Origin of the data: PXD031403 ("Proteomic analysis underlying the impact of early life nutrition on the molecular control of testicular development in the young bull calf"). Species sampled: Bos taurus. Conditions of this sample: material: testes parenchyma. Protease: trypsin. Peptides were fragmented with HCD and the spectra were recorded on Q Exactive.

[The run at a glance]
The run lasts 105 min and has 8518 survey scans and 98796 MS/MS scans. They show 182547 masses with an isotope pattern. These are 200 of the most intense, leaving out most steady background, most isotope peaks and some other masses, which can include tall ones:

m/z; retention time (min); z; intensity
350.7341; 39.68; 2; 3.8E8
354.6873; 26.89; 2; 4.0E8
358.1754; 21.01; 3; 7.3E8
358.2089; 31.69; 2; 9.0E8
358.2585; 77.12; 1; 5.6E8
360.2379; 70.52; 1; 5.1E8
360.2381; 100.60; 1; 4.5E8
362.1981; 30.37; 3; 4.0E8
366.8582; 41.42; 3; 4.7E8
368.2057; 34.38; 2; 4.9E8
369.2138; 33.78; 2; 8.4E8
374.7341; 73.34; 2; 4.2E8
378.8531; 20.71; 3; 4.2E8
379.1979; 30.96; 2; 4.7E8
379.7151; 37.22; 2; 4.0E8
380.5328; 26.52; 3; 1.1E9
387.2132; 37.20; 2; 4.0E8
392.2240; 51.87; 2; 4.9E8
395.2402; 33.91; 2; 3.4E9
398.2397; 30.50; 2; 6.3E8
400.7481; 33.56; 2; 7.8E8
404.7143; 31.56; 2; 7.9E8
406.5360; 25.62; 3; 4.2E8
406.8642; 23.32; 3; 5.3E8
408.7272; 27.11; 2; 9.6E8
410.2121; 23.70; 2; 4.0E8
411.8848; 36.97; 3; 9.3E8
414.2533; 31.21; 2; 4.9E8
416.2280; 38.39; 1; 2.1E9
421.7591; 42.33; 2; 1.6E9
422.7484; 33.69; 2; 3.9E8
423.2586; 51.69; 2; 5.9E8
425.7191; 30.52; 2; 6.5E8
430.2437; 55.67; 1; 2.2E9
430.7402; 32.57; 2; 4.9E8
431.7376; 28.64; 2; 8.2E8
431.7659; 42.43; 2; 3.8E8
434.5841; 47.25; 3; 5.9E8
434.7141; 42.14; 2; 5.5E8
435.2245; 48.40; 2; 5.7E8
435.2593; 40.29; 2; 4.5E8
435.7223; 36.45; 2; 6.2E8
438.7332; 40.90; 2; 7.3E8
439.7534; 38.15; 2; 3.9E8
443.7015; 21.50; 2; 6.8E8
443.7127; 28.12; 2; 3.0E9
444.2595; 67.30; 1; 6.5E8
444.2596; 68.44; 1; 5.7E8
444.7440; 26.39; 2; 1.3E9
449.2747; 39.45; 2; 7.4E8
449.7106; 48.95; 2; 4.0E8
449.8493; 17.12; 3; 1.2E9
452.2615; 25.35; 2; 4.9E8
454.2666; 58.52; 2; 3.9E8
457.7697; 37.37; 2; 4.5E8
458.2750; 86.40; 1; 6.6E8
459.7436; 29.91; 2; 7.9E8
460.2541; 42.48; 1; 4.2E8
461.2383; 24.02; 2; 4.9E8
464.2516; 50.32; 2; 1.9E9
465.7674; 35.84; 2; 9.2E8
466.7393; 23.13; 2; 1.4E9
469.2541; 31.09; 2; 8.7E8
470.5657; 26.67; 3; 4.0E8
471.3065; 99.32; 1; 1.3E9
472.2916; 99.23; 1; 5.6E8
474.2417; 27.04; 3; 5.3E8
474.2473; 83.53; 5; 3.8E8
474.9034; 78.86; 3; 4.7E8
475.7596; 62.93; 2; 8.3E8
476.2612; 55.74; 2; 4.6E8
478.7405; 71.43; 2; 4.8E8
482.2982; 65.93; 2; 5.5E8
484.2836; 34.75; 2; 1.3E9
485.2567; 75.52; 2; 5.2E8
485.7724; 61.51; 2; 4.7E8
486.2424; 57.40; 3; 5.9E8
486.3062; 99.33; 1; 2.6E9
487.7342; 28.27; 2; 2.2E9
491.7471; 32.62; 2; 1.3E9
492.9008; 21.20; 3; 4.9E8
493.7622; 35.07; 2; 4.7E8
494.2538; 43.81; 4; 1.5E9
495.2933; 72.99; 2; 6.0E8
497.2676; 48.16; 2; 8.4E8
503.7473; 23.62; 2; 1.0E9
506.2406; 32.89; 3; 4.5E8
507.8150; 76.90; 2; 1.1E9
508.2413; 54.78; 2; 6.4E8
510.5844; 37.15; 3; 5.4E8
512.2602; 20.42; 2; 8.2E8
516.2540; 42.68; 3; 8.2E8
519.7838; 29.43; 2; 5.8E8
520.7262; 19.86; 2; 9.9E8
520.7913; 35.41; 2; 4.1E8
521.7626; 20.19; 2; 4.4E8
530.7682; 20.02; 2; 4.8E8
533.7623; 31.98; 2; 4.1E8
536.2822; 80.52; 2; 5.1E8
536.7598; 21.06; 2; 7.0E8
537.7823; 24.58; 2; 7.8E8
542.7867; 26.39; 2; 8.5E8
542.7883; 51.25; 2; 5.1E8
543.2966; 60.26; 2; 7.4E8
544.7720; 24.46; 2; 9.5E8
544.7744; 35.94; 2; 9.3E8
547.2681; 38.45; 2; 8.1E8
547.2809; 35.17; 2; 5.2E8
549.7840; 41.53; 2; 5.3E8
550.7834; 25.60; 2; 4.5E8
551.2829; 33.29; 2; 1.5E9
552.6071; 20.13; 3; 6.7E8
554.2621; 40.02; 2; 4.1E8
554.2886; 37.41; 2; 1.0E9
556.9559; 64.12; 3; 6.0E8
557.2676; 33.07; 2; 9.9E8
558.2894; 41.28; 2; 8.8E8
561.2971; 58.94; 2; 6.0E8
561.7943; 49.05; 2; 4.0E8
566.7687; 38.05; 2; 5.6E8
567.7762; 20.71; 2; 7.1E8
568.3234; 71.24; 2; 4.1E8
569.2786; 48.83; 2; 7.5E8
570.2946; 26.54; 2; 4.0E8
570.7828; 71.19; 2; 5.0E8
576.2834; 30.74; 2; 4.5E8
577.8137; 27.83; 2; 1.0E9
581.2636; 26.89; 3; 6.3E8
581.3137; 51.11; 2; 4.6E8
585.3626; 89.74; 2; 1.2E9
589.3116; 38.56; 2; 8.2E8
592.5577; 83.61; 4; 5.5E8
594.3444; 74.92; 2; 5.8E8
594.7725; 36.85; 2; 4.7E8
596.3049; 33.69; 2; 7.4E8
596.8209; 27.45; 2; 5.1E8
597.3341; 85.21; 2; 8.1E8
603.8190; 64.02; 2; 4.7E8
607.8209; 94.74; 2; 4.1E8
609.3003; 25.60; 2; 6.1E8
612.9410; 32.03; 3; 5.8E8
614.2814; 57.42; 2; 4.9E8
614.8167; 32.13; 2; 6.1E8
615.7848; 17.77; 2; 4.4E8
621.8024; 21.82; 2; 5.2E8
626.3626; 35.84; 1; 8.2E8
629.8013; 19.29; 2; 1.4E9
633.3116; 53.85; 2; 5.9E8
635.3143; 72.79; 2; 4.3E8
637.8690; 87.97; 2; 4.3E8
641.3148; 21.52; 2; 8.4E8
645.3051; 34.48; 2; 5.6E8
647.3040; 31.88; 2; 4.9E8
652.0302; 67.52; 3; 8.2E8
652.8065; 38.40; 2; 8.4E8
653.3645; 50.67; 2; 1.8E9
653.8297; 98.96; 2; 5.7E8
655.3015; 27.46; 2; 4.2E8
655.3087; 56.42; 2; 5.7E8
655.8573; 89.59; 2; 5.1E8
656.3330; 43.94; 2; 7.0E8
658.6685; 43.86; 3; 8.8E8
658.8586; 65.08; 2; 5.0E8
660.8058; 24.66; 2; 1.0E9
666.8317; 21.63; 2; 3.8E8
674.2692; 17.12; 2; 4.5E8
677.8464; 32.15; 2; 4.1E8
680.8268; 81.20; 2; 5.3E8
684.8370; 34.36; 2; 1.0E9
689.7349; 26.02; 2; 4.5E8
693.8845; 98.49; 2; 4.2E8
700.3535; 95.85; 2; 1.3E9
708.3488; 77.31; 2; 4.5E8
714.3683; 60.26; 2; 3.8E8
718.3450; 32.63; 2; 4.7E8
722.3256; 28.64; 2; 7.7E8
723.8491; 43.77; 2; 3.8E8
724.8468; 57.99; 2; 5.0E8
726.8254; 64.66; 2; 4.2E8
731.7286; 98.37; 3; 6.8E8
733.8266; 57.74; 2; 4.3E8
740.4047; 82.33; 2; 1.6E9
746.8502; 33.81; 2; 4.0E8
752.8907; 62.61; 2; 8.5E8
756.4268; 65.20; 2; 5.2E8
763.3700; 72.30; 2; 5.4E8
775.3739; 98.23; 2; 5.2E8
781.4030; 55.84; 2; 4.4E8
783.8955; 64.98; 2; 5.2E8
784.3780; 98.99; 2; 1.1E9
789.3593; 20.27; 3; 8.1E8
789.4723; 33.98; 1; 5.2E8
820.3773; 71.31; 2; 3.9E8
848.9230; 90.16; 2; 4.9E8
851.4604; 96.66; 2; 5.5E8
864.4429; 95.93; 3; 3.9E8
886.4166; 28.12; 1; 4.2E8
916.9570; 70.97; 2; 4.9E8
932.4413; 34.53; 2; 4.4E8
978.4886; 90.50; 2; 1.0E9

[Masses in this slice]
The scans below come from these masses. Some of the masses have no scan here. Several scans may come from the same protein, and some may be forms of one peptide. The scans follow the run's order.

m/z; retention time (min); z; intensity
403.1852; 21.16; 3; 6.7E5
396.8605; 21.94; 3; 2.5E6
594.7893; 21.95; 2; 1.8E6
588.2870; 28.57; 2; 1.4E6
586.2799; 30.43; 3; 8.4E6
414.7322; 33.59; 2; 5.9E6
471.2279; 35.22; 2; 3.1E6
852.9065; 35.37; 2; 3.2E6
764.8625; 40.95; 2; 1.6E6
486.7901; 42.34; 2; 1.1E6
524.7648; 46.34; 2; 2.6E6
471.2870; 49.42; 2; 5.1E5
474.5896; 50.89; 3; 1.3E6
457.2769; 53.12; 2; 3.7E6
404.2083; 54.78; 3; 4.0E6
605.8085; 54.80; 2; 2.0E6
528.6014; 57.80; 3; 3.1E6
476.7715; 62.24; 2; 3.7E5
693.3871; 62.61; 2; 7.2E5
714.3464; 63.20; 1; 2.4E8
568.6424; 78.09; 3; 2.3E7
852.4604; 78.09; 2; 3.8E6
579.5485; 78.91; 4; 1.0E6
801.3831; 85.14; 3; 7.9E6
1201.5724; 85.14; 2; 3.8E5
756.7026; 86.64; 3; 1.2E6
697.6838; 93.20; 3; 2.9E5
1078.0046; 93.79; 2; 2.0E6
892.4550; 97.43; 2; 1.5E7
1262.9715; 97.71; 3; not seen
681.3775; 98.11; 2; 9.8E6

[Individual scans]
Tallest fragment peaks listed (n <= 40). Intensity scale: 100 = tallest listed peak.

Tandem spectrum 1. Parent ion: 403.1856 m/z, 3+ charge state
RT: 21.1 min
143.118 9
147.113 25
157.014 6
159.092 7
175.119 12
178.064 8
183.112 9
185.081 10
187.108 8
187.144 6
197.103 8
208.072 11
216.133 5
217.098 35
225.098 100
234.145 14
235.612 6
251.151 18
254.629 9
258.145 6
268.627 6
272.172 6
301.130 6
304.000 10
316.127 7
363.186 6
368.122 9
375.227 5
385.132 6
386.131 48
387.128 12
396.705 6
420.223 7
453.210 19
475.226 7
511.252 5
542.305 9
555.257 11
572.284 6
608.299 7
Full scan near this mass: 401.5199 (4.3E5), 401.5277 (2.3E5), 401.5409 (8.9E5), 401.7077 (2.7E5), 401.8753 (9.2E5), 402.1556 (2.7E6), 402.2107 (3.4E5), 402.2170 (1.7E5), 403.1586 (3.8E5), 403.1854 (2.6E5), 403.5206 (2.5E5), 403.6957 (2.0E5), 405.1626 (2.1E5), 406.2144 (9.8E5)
Peak identities: {"y1": 147.113, "y2": 234.145, "y3": 420.223, "y5": 608.299, "b2": 251.151, "b4": 453.210, "y2-H2O": 216.133, "imm. W": 159.092}
Peptide candidates:
1) LHSDM[Oxidation]STWSK: confident

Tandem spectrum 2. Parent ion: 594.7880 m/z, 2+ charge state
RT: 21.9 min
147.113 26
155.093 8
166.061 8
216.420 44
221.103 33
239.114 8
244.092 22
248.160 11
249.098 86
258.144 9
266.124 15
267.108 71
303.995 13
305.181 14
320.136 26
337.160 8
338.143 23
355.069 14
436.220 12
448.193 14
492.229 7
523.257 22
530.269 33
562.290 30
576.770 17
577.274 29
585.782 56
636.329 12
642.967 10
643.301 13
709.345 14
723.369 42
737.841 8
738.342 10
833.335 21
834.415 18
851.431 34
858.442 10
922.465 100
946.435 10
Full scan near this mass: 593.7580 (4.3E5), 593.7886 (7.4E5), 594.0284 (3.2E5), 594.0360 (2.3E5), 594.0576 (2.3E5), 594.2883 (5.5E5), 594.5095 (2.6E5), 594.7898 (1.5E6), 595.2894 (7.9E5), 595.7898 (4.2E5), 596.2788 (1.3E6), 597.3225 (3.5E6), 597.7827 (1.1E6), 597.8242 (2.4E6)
Peak identities: {"y1": 147.113, "y2": 248.160, "y3": 305.181, "y4": 436.220, "y5": 523.257, "y6": 636.329, "y7": 723.369, "y8": 851.431, "y9": 922.465, "y10++": 530.269, "b2": 267.108, "b3": 338.143, "b2-H2O": 249.098, "b3-H2O": 320.136, "b4-H2O": 448.193, "a2": 239.114, "p-H2O++": 585.782, "HAQ internal": 337.160}
Peptide candidates:
1) EHAQSLSMGTK: confident

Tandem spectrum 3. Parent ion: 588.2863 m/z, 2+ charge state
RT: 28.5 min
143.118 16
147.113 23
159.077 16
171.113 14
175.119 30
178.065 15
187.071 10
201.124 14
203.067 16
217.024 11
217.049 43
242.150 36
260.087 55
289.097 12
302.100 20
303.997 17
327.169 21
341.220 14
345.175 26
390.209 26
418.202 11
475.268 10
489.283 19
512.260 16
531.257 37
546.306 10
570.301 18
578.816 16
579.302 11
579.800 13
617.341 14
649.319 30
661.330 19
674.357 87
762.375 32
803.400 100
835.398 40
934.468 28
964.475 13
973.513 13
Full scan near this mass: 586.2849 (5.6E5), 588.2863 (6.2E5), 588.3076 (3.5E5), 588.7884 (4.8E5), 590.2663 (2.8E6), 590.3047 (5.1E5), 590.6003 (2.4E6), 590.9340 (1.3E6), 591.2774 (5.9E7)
Peak identities: {"y1": 175.119, "y4": 390.209, "y5": 489.283, "y6": 617.341, "y7": 674.357, "y8": 803.400, "y10": 973.513, "b2": 203.067, "b3": 260.087}
Peptide candidates:
1) SDGLEGQVSGAR: confident

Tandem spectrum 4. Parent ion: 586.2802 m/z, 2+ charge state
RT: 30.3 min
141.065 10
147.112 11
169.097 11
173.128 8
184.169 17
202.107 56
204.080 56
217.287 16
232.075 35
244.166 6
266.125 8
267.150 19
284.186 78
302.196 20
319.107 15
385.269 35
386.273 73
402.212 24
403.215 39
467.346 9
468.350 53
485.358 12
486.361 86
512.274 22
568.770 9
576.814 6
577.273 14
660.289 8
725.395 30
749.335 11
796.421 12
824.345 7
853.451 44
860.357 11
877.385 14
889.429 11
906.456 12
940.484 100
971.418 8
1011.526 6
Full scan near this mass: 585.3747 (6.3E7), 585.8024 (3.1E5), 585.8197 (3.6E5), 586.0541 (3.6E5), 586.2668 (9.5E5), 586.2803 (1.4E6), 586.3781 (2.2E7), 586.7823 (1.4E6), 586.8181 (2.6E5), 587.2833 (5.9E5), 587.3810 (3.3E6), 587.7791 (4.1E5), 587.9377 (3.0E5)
Peak identities: {"y5": 512.274, "y7": 725.395, "y8": 796.421, "y9": 853.451, "y10": 940.484, "y11": 1011.526, "b2": 232.075, "b3": 319.107, "b7": 660.289, "a2": 204.080, "p-H2O++": 577.273}
Peptide candidates:
1) C[Carbamidomethyl]ASGAGRPPGEL: confident

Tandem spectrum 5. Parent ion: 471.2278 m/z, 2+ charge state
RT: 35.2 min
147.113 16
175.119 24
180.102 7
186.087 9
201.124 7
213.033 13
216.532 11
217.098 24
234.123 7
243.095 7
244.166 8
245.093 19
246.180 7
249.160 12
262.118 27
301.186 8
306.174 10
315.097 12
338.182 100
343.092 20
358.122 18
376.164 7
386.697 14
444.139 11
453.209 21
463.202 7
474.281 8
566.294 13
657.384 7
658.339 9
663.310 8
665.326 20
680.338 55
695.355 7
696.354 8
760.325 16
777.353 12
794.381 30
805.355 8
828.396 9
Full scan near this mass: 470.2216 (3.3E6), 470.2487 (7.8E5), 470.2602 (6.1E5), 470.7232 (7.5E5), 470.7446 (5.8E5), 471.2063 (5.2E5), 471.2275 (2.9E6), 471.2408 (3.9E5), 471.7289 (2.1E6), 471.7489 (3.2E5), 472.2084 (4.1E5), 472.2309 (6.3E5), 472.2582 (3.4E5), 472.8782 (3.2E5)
Peak identities: {"y1": 175.119, "y2": 338.182, "y3": 453.209, "y4": 566.294, "y5": 680.338, "y6": 794.381, "b2": 262.118, "b3": 376.164, "y5-NH3": 663.310, "y6-NH3": 777.353, "b2-NH3": 245.093, "a2": 234.123}
Peptide candidates:
1) FNNLDYR: confident

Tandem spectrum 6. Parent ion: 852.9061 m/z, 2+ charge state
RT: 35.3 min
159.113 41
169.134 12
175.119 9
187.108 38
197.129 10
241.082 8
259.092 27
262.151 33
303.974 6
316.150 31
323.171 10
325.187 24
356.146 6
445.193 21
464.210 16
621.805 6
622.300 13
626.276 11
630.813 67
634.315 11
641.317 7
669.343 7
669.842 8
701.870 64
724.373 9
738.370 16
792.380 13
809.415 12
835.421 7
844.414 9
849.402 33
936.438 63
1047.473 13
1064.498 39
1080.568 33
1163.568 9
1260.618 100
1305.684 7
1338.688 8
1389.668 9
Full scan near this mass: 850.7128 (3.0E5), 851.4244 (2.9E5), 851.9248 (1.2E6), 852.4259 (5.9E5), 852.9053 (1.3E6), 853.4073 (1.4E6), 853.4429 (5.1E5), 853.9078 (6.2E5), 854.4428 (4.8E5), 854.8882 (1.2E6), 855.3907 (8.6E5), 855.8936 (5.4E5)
Peak identities: {"y1": 175.119, "y2": 262.151, "y4": 464.210, "y6": 634.315, "y8": 792.380, "y9": 849.402, "y10": 936.438, "y11": 1064.498, "y12": 1163.568, "y13": 1260.618, "y13++": 630.813, "y14": 1389.668, "b2": 187.108, "b3": 316.150, "b4": 445.193, "b6": 641.317, "y11-NH3": 1047.473, "y13-H2O++": 621.805, "y13-NH3++": 622.300, "a2": 159.113, "PV-CO internal": 169.134, "PV internal": 197.129, "EE-H2O internal": 241.082, "EE internal": 259.092, "PVQ internal": 325.187, "EEP internal": 356.146}
Peptide candidates:
1) SVEEPVQSGGTGLSDSR: confident

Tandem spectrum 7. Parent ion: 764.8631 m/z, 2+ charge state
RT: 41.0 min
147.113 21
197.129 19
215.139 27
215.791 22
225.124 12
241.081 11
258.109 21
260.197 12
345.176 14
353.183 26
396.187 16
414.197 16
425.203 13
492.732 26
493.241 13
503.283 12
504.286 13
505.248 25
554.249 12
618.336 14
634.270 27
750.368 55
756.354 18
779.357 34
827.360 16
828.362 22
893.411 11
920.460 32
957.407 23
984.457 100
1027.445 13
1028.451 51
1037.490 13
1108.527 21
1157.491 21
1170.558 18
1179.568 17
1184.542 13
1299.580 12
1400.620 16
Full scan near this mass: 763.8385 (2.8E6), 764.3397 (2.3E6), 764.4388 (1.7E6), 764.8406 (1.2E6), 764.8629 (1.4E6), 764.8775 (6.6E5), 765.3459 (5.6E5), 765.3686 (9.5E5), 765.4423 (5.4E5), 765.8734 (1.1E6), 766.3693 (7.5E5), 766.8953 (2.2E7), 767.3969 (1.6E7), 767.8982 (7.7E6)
Peak identities: {"y1": 147.113, "y3": 425.203, "y4": 554.249, "y6": 750.368, "y8": 1028.451, "y10": 1184.542, "y11": 1299.580, "y12": 1400.620, "b3": 345.176, "b7": 779.357, "p-NH3++": 756.354}
Peptide candidates:
1) KTDGVYDPVEYDK: confident

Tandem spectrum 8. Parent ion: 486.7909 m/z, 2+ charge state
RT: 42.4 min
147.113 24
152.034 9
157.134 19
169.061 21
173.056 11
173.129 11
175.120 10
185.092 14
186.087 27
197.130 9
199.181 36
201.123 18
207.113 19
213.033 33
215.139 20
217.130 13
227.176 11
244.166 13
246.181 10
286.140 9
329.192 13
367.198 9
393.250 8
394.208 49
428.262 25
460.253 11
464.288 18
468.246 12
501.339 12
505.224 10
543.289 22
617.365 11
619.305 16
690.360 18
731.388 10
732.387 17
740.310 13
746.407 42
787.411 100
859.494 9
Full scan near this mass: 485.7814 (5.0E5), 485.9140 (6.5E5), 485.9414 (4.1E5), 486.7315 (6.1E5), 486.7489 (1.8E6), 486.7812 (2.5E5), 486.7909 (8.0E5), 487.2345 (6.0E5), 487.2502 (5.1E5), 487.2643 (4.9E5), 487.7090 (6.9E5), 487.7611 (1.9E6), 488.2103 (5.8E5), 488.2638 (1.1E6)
Peak identities: {"y1": 147.113, "y6": 617.365, "y7": 746.407, "y8": 859.494, "b2": 227.176, "a2": 199.181}
Peptide candidates:
1) IIESVNGLK: probable
Likely also present: GQPFDVGPR [z=2] - y1 175.120, b2 186.087, y3 329.192, y4 428.262, y5 543.289, y6 690.360, y7 787.411

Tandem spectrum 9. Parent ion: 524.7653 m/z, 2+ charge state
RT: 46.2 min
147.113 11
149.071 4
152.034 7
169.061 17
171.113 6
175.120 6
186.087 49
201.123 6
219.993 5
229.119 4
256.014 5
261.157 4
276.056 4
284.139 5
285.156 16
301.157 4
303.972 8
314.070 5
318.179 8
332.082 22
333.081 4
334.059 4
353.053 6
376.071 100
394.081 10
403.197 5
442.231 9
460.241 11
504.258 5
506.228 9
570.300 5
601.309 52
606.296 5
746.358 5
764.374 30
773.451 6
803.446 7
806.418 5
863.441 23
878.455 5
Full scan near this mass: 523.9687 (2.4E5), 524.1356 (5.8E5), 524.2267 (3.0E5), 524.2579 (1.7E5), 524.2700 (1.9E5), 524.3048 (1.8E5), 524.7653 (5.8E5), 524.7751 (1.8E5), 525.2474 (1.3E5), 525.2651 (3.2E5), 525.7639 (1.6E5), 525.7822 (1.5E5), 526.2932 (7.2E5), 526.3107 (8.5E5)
Peak identities: {"y1": 147.113, "y2": 261.157, "y3": 318.179, "y4": 504.258, "y5": 601.309, "y5++": 301.157, "y6": 764.374, "y7": 863.441, "b2": 186.087, "b3": 285.156, "b2-NH3": 169.061, "PW internal": 284.139}
Peptide candidates:
1) GQVYPWGNK: confident

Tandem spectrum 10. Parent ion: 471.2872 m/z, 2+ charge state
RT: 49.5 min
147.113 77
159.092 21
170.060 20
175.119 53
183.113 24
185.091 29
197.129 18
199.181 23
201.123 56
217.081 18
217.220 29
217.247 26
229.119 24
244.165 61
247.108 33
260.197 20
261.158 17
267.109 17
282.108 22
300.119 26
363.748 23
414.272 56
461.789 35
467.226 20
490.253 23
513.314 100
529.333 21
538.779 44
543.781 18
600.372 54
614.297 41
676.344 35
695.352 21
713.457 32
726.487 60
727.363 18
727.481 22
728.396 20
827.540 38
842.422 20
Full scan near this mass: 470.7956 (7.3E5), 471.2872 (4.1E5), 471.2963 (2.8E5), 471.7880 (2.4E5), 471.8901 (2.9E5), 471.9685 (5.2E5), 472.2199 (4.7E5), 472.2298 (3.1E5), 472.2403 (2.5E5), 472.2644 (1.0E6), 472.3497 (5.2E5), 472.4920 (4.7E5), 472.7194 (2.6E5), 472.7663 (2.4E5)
Peak identities: {"y1": 147.113, "y2": 244.165, "y5": 529.333, "y6": 600.372, "y7": 713.457, "b2": 229.119, "a2": 201.123}
Peptide candidates:
1) EVIAATLPK: confident

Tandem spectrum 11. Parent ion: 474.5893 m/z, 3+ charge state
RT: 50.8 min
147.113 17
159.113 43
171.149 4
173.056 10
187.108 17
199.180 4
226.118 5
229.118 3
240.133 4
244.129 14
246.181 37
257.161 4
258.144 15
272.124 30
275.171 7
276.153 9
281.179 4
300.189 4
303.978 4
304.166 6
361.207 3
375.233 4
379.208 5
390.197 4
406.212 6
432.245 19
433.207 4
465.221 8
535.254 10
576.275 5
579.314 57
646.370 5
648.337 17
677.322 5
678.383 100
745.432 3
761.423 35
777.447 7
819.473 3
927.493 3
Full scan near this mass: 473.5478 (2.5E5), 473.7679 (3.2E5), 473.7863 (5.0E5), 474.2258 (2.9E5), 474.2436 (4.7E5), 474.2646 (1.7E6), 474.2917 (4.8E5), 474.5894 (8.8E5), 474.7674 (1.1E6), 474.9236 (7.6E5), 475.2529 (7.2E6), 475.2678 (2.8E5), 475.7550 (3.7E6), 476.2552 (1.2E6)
Peak identities: {"y1": 147.113, "y2": 275.171, "y3": 390.197, "y4": 576.275, "y5": 677.322, "b3": 379.208, "b6": 646.370, "b7": 745.432, "y2-H2O": 257.161, "y2-NH3": 258.144}
Peptide candidates:
1) LQHPLGVTWDQK: probable
Likely also present: SVLLEMQK [z=2] - b2 187.108, b3 300.189, y3 406.212, y4 535.254, y5 648.337, y6 761.423

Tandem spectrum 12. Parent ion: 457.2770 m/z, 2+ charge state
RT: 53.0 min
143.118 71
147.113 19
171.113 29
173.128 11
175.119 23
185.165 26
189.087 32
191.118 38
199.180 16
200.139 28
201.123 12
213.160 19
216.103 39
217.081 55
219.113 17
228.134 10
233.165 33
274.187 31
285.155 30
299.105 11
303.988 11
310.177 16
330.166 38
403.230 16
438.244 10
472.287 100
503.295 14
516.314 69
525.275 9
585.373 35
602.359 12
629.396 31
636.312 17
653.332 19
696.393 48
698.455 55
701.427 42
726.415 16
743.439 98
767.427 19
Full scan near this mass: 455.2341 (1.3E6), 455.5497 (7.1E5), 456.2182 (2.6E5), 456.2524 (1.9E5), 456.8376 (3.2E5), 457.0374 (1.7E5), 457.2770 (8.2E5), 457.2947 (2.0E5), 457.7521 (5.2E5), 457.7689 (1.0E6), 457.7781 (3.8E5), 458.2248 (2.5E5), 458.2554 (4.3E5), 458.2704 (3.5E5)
Peak identities: {"y1": 175.119, "y2": 274.187, "y3": 403.230, "y4": 516.314, "y5": 629.396, "y6": 743.439, "b2": 171.113, "b3": 285.155, "y6-NH3": 726.415, "a2": 143.118}
Peptide candidates:
1) AVNIIEVR: confident
Likely also present: SELLPTVR [z=2] - b2 217.081, b3 330.166, y4 472.287, y5 585.373, y6 698.455

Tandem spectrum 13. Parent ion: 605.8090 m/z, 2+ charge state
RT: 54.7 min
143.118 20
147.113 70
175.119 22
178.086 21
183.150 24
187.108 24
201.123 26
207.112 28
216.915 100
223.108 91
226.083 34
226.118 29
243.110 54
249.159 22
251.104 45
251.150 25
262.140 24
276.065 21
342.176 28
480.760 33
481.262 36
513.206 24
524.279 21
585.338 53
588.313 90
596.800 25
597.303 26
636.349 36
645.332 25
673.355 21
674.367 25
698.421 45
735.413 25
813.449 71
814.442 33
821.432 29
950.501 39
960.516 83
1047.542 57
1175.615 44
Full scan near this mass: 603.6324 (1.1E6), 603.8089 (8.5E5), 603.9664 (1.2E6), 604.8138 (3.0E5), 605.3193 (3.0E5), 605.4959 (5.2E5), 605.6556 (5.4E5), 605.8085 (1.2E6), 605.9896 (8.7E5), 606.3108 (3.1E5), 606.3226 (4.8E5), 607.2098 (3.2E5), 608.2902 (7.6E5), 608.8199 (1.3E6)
Peak identities: {"y1": 147.113, "y5": 585.338, "y6": 698.421, "y7": 813.449, "y8": 960.516, "y8++": 480.760, "y9": 1047.542, "y9++": 524.279, "b2": 251.104, "a2": 223.108, "p-H2O++": 596.800, "p-NH3++": 597.303, "TV internal": 201.123, "y8++ iso1": 481.262}
Peptide candidates:
1) YSFDITHTVK: confident
Likely also present: NQVALNPQNTVFDAKR [z=3] - y1 175.119, b2 243.110, b3 342.176, y5 636.349, y6 735.413, y10 1175.615

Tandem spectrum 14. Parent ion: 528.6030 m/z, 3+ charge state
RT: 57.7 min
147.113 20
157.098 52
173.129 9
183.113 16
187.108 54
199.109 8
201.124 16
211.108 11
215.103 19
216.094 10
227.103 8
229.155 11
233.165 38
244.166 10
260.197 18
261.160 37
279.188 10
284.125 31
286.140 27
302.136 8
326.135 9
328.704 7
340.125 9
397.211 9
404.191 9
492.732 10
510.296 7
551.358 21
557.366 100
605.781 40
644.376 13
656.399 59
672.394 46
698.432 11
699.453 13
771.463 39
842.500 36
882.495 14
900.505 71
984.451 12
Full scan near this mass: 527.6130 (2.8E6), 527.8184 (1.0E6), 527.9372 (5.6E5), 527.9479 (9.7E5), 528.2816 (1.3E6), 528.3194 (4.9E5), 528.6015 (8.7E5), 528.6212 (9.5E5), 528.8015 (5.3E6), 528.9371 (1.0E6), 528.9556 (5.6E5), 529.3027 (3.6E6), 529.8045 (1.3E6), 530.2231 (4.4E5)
Peak identities: {"y1": 147.113, "y9": 984.451, "y9++": 492.732, "y11++": 605.781, "y11+++": 404.191, "b2": 261.160, "y2-NH3": 201.124, "a2": 233.165}
Peptide candidates:
1) LFLPEGPC[Carbamidomethyl]DHTVAK: probable

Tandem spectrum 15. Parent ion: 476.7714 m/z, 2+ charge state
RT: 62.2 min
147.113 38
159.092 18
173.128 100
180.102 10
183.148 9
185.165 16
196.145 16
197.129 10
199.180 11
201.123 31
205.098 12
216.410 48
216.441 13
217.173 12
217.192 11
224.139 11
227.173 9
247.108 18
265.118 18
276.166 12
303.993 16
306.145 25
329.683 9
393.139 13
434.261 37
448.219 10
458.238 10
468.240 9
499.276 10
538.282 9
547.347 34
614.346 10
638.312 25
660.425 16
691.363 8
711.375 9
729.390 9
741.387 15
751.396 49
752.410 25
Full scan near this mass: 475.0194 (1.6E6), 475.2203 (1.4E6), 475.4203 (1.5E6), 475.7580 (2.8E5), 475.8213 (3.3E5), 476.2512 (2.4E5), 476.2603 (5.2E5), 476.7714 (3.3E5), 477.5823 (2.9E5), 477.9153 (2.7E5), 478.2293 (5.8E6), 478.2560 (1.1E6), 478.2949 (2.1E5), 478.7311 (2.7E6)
Peak identities: {"y1": 147.113, "y4": 434.261, "y5": 547.347, "y6": 660.425, "a2": 265.118}
Peptide candidates:
1) EYILSSLK: probable

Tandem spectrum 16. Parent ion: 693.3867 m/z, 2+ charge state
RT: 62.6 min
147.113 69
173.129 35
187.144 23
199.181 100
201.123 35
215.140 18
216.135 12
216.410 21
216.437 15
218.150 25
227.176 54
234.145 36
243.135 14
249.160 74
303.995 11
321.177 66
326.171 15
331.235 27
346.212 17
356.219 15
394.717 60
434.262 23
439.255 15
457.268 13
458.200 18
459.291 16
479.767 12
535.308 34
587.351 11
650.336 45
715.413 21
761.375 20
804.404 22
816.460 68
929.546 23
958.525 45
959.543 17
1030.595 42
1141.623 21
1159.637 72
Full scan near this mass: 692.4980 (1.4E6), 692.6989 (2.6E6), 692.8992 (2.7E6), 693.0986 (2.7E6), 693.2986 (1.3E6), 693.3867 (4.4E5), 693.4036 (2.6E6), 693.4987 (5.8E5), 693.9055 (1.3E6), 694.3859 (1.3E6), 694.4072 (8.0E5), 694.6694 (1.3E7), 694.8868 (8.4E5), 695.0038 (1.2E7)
Peak identities: {"y1": 147.113, "y2": 234.145, "y9": 958.525, "y9++": 479.767, "b2": 201.123, "y2-H2O": 216.135, "a2": 173.129}
Peptide candidates:
1) TVLNPSAVIQESK: probable
Likely also present: IIETLTQQLQAK [z=2] - y2 218.150, b2 227.176, y3 346.212, b3 356.219, b4 457.268, y4 459.291, y5 587.351, y6 715.413, y7 816.460, y8 929.546, y9 1030.595, y10 1159.637

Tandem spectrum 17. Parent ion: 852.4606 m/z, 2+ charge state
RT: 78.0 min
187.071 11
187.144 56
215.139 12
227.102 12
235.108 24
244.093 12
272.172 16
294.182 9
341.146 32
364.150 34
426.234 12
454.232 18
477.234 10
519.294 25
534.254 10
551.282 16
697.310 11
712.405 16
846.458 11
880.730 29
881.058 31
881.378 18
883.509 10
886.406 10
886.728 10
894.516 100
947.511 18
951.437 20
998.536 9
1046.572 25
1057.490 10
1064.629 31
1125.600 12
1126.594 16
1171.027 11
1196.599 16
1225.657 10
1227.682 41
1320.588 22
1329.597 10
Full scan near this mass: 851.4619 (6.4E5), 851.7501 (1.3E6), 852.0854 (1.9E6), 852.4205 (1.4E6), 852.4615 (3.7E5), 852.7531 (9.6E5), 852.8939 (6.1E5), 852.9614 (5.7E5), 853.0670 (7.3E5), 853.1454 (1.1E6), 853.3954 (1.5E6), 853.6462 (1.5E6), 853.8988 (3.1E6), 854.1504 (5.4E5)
Peak identities: {"y8": 894.516, "y10": 1064.629, "y11": 1227.682, "b2": 235.108, "b3": 364.150, "b4": 477.234}
Peptide candidates:
1) YAEIYGIPSAHTLLR: probable

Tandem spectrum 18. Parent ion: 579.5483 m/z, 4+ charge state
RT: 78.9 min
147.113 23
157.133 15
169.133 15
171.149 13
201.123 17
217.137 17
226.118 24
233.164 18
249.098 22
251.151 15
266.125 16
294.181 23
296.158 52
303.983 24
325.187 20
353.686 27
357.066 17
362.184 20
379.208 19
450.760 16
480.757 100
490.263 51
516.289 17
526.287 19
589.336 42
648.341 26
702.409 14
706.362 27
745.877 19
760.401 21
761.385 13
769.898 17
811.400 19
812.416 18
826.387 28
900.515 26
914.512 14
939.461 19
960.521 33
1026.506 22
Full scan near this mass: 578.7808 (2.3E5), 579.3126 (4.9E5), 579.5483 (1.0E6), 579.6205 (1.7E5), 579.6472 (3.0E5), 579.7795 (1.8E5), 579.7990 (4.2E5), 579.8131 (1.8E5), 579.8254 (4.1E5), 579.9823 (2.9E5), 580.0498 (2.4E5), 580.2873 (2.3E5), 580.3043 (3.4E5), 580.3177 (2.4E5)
Peak identities: {"y1": 147.113, "y2": 294.181, "y7": 914.512, "y8++": 526.287, "y10++": 648.341, "y12++": 769.898, "b2": 266.125, "b3": 379.208, "y12-NH3++": 761.385, "b2-NH3": 249.098, "b3-NH3": 362.184}
Peptide candidates:
1) QHLINGNNEMLHQIELHFK: probable

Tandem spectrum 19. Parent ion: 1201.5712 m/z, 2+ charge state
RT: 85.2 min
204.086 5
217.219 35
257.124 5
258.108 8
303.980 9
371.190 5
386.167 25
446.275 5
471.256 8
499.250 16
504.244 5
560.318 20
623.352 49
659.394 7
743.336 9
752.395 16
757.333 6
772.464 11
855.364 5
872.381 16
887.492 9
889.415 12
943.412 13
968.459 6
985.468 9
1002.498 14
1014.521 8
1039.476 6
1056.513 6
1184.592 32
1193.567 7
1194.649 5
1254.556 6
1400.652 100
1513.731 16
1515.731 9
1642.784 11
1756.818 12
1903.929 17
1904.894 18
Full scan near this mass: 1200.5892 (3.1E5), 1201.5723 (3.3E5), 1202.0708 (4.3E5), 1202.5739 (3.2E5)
Peak identities: {"y5": 623.352, "y6": 752.395, "y8": 1014.521, "y11": 1400.652, "y12": 1513.731, "y13": 1642.784, "y14": 1756.818, "b3": 257.124, "b4": 386.167, "b5": 499.250, "b8": 889.415, "b9": 1002.498, "b7-NH3": 743.336, "b8-NH3": 872.381, "b9-NH3": 985.468, "a5": 471.256, "QE internal": 258.108, "QEI internal": 371.190, "EIFN internal": 504.244}
Peptide candidates:
1) GAQEIFNELPC[Carbamidomethyl]EYVEPHELK: confident

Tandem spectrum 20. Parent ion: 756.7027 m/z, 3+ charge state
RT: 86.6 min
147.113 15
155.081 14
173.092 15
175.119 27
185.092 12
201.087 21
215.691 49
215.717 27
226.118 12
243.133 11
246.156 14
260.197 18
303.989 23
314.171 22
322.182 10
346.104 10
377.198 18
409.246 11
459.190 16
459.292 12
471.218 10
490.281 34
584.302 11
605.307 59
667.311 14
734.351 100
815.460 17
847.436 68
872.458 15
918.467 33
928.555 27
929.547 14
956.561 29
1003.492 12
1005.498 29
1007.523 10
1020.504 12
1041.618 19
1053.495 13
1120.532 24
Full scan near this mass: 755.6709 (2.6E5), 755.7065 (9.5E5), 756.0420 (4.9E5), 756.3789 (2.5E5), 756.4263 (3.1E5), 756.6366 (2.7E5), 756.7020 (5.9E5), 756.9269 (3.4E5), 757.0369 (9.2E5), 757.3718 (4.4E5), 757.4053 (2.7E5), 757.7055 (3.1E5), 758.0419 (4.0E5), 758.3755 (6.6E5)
Peak identities: {"y1": 175.119, "y2": 246.156, "y3": 377.198, "y4": 490.281, "y5": 605.307, "y6": 734.351, "y7": 847.436, "y8": 918.467, "y9": 1005.498, "y10": 1120.532, "b2": 201.087, "b3": 314.171, "b9": 1020.504, "b4-H2O": 409.246, "b9-NH3": 1003.492, "b12-NH3++": 667.311, "a2": 173.092, "LE internal": 243.133}
Peptide candidates:
1) EALLLHNNDQDSALEDLMAR: confident
Likely also present: SPSAQLLEQVAQLK [z=2] - y1 147.113, b2 185.092, y2 260.197, y4 459.292, b5 471.218, b6 584.302, y7 815.460

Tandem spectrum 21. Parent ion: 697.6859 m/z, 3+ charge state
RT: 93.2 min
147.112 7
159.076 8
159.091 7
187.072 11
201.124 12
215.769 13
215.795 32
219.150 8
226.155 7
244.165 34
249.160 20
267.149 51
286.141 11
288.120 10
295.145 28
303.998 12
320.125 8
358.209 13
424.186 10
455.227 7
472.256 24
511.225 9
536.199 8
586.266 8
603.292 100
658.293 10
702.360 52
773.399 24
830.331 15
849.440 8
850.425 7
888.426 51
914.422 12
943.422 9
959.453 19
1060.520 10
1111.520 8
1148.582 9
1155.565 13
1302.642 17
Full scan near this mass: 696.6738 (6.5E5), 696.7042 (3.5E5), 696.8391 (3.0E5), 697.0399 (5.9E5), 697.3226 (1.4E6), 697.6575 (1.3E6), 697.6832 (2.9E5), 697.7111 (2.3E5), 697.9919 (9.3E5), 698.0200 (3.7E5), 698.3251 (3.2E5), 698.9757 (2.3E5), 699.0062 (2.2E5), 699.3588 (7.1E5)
Peak identities: {"y1": 147.112, "y8": 914.422, "y11": 1155.565, "y12": 1302.642, "a2": 249.160}
Peptide candidates:
1) LYGADGLVFGALTEDGHIDK: possible

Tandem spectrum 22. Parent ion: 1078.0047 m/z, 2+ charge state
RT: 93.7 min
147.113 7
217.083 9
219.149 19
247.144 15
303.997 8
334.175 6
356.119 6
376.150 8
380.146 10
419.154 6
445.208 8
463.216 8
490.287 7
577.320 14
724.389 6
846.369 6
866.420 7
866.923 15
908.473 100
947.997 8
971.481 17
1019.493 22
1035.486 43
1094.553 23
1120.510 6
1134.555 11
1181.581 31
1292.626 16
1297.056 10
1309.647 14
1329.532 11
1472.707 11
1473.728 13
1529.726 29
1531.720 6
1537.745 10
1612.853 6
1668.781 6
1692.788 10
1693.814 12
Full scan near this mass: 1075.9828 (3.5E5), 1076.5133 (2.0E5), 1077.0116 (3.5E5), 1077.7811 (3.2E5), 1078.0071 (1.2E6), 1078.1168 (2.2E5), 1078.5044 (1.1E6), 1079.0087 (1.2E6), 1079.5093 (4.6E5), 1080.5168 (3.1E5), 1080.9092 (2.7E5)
Peak identities: {"y1": 147.113, "y4": 490.287, "y5": 577.320, "y6": 724.389, "y8": 908.473, "y9": 1094.553, "y10": 1181.581, "y11": 1309.647, "y12": 1472.707, "y13": 1529.726, "y14": 1692.788, "b2": 247.144, "b3": 334.175, "b4": 463.216, "b7": 846.369, "y11-NH3": 1292.626, "b4-H2O": 445.208, "a2": 219.149, "SE internal": 217.083, "SEY internal": 380.146}
Peptide candidates:
1) FVSEYGYQSWPSFSTLEK: confident

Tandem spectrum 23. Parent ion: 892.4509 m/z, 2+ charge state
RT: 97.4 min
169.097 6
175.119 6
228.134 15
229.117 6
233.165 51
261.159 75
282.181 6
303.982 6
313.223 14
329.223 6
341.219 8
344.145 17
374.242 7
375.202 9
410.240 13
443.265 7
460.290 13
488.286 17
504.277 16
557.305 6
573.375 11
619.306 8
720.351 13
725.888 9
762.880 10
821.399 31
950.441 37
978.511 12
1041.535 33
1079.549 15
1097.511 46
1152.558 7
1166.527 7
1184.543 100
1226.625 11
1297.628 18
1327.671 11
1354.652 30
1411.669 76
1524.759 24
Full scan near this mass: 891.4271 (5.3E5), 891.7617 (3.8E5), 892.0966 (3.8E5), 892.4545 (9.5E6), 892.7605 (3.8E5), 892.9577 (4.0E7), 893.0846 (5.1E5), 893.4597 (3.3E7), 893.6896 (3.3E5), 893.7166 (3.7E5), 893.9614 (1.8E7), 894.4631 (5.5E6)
Peak identities: {"y9": 1041.535, "y13++": 725.888, "y10-NH3": 1152.558}
Peptide candidates:
1) DAFPALQPDANPLTWK: possible

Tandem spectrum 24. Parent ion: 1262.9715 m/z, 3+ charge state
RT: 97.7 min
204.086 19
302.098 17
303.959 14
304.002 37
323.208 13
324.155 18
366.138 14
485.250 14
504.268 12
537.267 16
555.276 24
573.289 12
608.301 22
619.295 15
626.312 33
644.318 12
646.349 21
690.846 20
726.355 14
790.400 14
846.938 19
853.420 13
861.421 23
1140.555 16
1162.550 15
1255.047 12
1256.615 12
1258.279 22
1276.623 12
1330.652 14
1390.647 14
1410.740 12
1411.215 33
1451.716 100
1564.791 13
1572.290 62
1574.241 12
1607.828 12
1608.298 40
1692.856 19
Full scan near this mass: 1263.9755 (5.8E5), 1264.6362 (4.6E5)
Peak identities: {"y3": 485.250, "y7": 853.420, "y10": 1140.555, "y13": 1451.716, "y13++": 726.355, "y14": 1564.791, "y25++": 1410.740, "y28++": 1572.290, "y29++": 1607.828, "b6": 573.289, "b7": 644.318, "y11-H2O++": 619.295, "b6-H2O": 555.276, "b7-H2O": 626.312, "PPK internal": 323.208, "PPE internal": 324.155}
Peptide candidates:
1) EAATTVAPPEPPKPPPQEQWAIPVDVTSPVGDFYR: possible

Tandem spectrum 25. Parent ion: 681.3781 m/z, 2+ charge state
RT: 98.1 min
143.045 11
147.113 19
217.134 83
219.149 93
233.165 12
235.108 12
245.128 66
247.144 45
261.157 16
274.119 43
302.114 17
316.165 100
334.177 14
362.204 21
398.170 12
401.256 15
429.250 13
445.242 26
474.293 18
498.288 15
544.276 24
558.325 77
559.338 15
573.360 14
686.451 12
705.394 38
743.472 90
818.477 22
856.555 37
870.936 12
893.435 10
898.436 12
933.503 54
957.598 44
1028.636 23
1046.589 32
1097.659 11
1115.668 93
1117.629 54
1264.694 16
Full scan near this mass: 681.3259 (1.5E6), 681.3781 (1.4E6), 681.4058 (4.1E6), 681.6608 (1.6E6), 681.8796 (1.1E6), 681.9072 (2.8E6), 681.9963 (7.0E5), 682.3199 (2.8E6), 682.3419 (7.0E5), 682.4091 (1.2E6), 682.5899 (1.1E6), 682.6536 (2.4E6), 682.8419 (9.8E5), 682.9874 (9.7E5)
Peak identities: {"y1": 147.113, "y2": 261.157, "y3": 362.204, "y5": 558.325, "y6": 705.394, "y7": 818.477, "y8": 933.503, "y9": 1046.589, "y10": 1117.629, "y11": 1264.694, "b2": 245.128, "b3": 316.165, "b4": 429.250, "b5": 544.276, "a2": 217.134, "a4": 401.256, "FPVT internal": 445.242}
Peptide candidates:
1) PFAIDIFPVTNK: confident

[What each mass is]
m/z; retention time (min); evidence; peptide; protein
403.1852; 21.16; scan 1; LHSDM[Oxidation]STWSK; MANBA
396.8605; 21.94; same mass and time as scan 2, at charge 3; EHAQSLSMGTK; AASS
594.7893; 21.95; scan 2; EHAQSLSMGTK; AASS
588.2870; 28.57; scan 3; SDGLEGQVSGAR; HACL1
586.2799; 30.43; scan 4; C[Carbamidomethyl]ASGAGRPPGEL; SUMF2
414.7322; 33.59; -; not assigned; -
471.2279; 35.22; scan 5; FNNLDYR; MANBA
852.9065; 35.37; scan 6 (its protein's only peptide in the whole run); SVEEPVQSGGTGLSDSR; KLC2 (rests on one peptide)
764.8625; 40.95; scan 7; KTDGVYDPVEYDK; AASS
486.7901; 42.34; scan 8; IIESVNGLK; SKIC2
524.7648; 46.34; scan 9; GQVYPWGNK; SUMF2
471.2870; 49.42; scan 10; EVIAATLPK; RNF17
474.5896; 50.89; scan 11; LQHPLGVTWDQK; NHLRC2
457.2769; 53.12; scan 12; AVNIIEVR; MANBA
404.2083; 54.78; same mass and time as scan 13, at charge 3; YSFDITHTVK; MANBA
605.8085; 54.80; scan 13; YSFDITHTVK; MANBA
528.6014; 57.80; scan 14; LFLPEGPC[Carbamidomethyl]DHTVAK; SKIC2
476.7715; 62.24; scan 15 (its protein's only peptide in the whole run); EYILSSLK; SLC17A5 (rests on one peptide)
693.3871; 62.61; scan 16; TVLNPSAVIQESK; RNF17
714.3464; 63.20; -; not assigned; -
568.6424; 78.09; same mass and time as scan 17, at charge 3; YAEIYGIPSAHTLLR; AASS
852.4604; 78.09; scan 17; YAEIYGIPSAHTLLR; AASS
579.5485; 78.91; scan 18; QHLINGNNEMLHQIELHFK; MANBA
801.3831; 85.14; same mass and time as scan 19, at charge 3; GAQEIFNELPC[Carbamidomethyl]EYVEPHELK; AASS
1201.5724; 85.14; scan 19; GAQEIFNELPC[Carbamidomethyl]EYVEPHELK; AASS
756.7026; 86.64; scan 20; EALLLHNNDQDSALEDLMAR; UBAP1
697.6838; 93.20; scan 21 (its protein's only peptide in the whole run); LYGADGLVFGALTEDGHIDK (uncertain); CUTC, if the peptide is right (rests on one peptide)
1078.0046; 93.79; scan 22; FVSEYGYQSWPSFSTLEK; MANBA
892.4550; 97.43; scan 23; DAFPALQPDANPLTWK (uncertain); AASS, if the peptide is right
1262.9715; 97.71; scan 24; EAATTVAPPEPPKPPPQEQWAIPVDVTSPVGDFYR (uncertain); SKIC2, if the peptide is right
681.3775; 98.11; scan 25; PFAIDIFPVTNK; SUMF2

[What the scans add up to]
- Scans 1, 5, 12, 13, 18 and 22: 6 peptides of Beta-mannosidase (MANBA, Q29444). These scans cover residues 65-71, 86-95, 126-143, 551-568 and 586-604 of its 879 residues.
- Scans 2, 7, 17 and 19: 4 peptides of Alpha-aminoadipic semialdehyde synthase, mitochondrial (AASS, A8E657). These scans cover residues 230-249, 274-286, 470-480 and 708-722 of its 926 residues. Scan 23 may belong here too.
- Scans 4, 9 and 25: 3 peptides of Inactive C-alpha-formylglycine-generating enzyme 2 (SUMF2, Q58CP2). These scans cover residues 61-72, 179-187 and 290-301 of its 301 residues.
- Scans 8 and 14: 2 peptides of SKI2 subunit of superkiller complex (SKIC2, A0ABI0P467). These scans cover residues 829-837 and 906-919 of its 1246 residues. Scan 24 may belong here too.
- Scans 10 and 16: 2 peptides of RING finger protein 17 (RNF17, E1BFJ4). These scans cover residues 134-146 and 380-388 of its 1651 residues.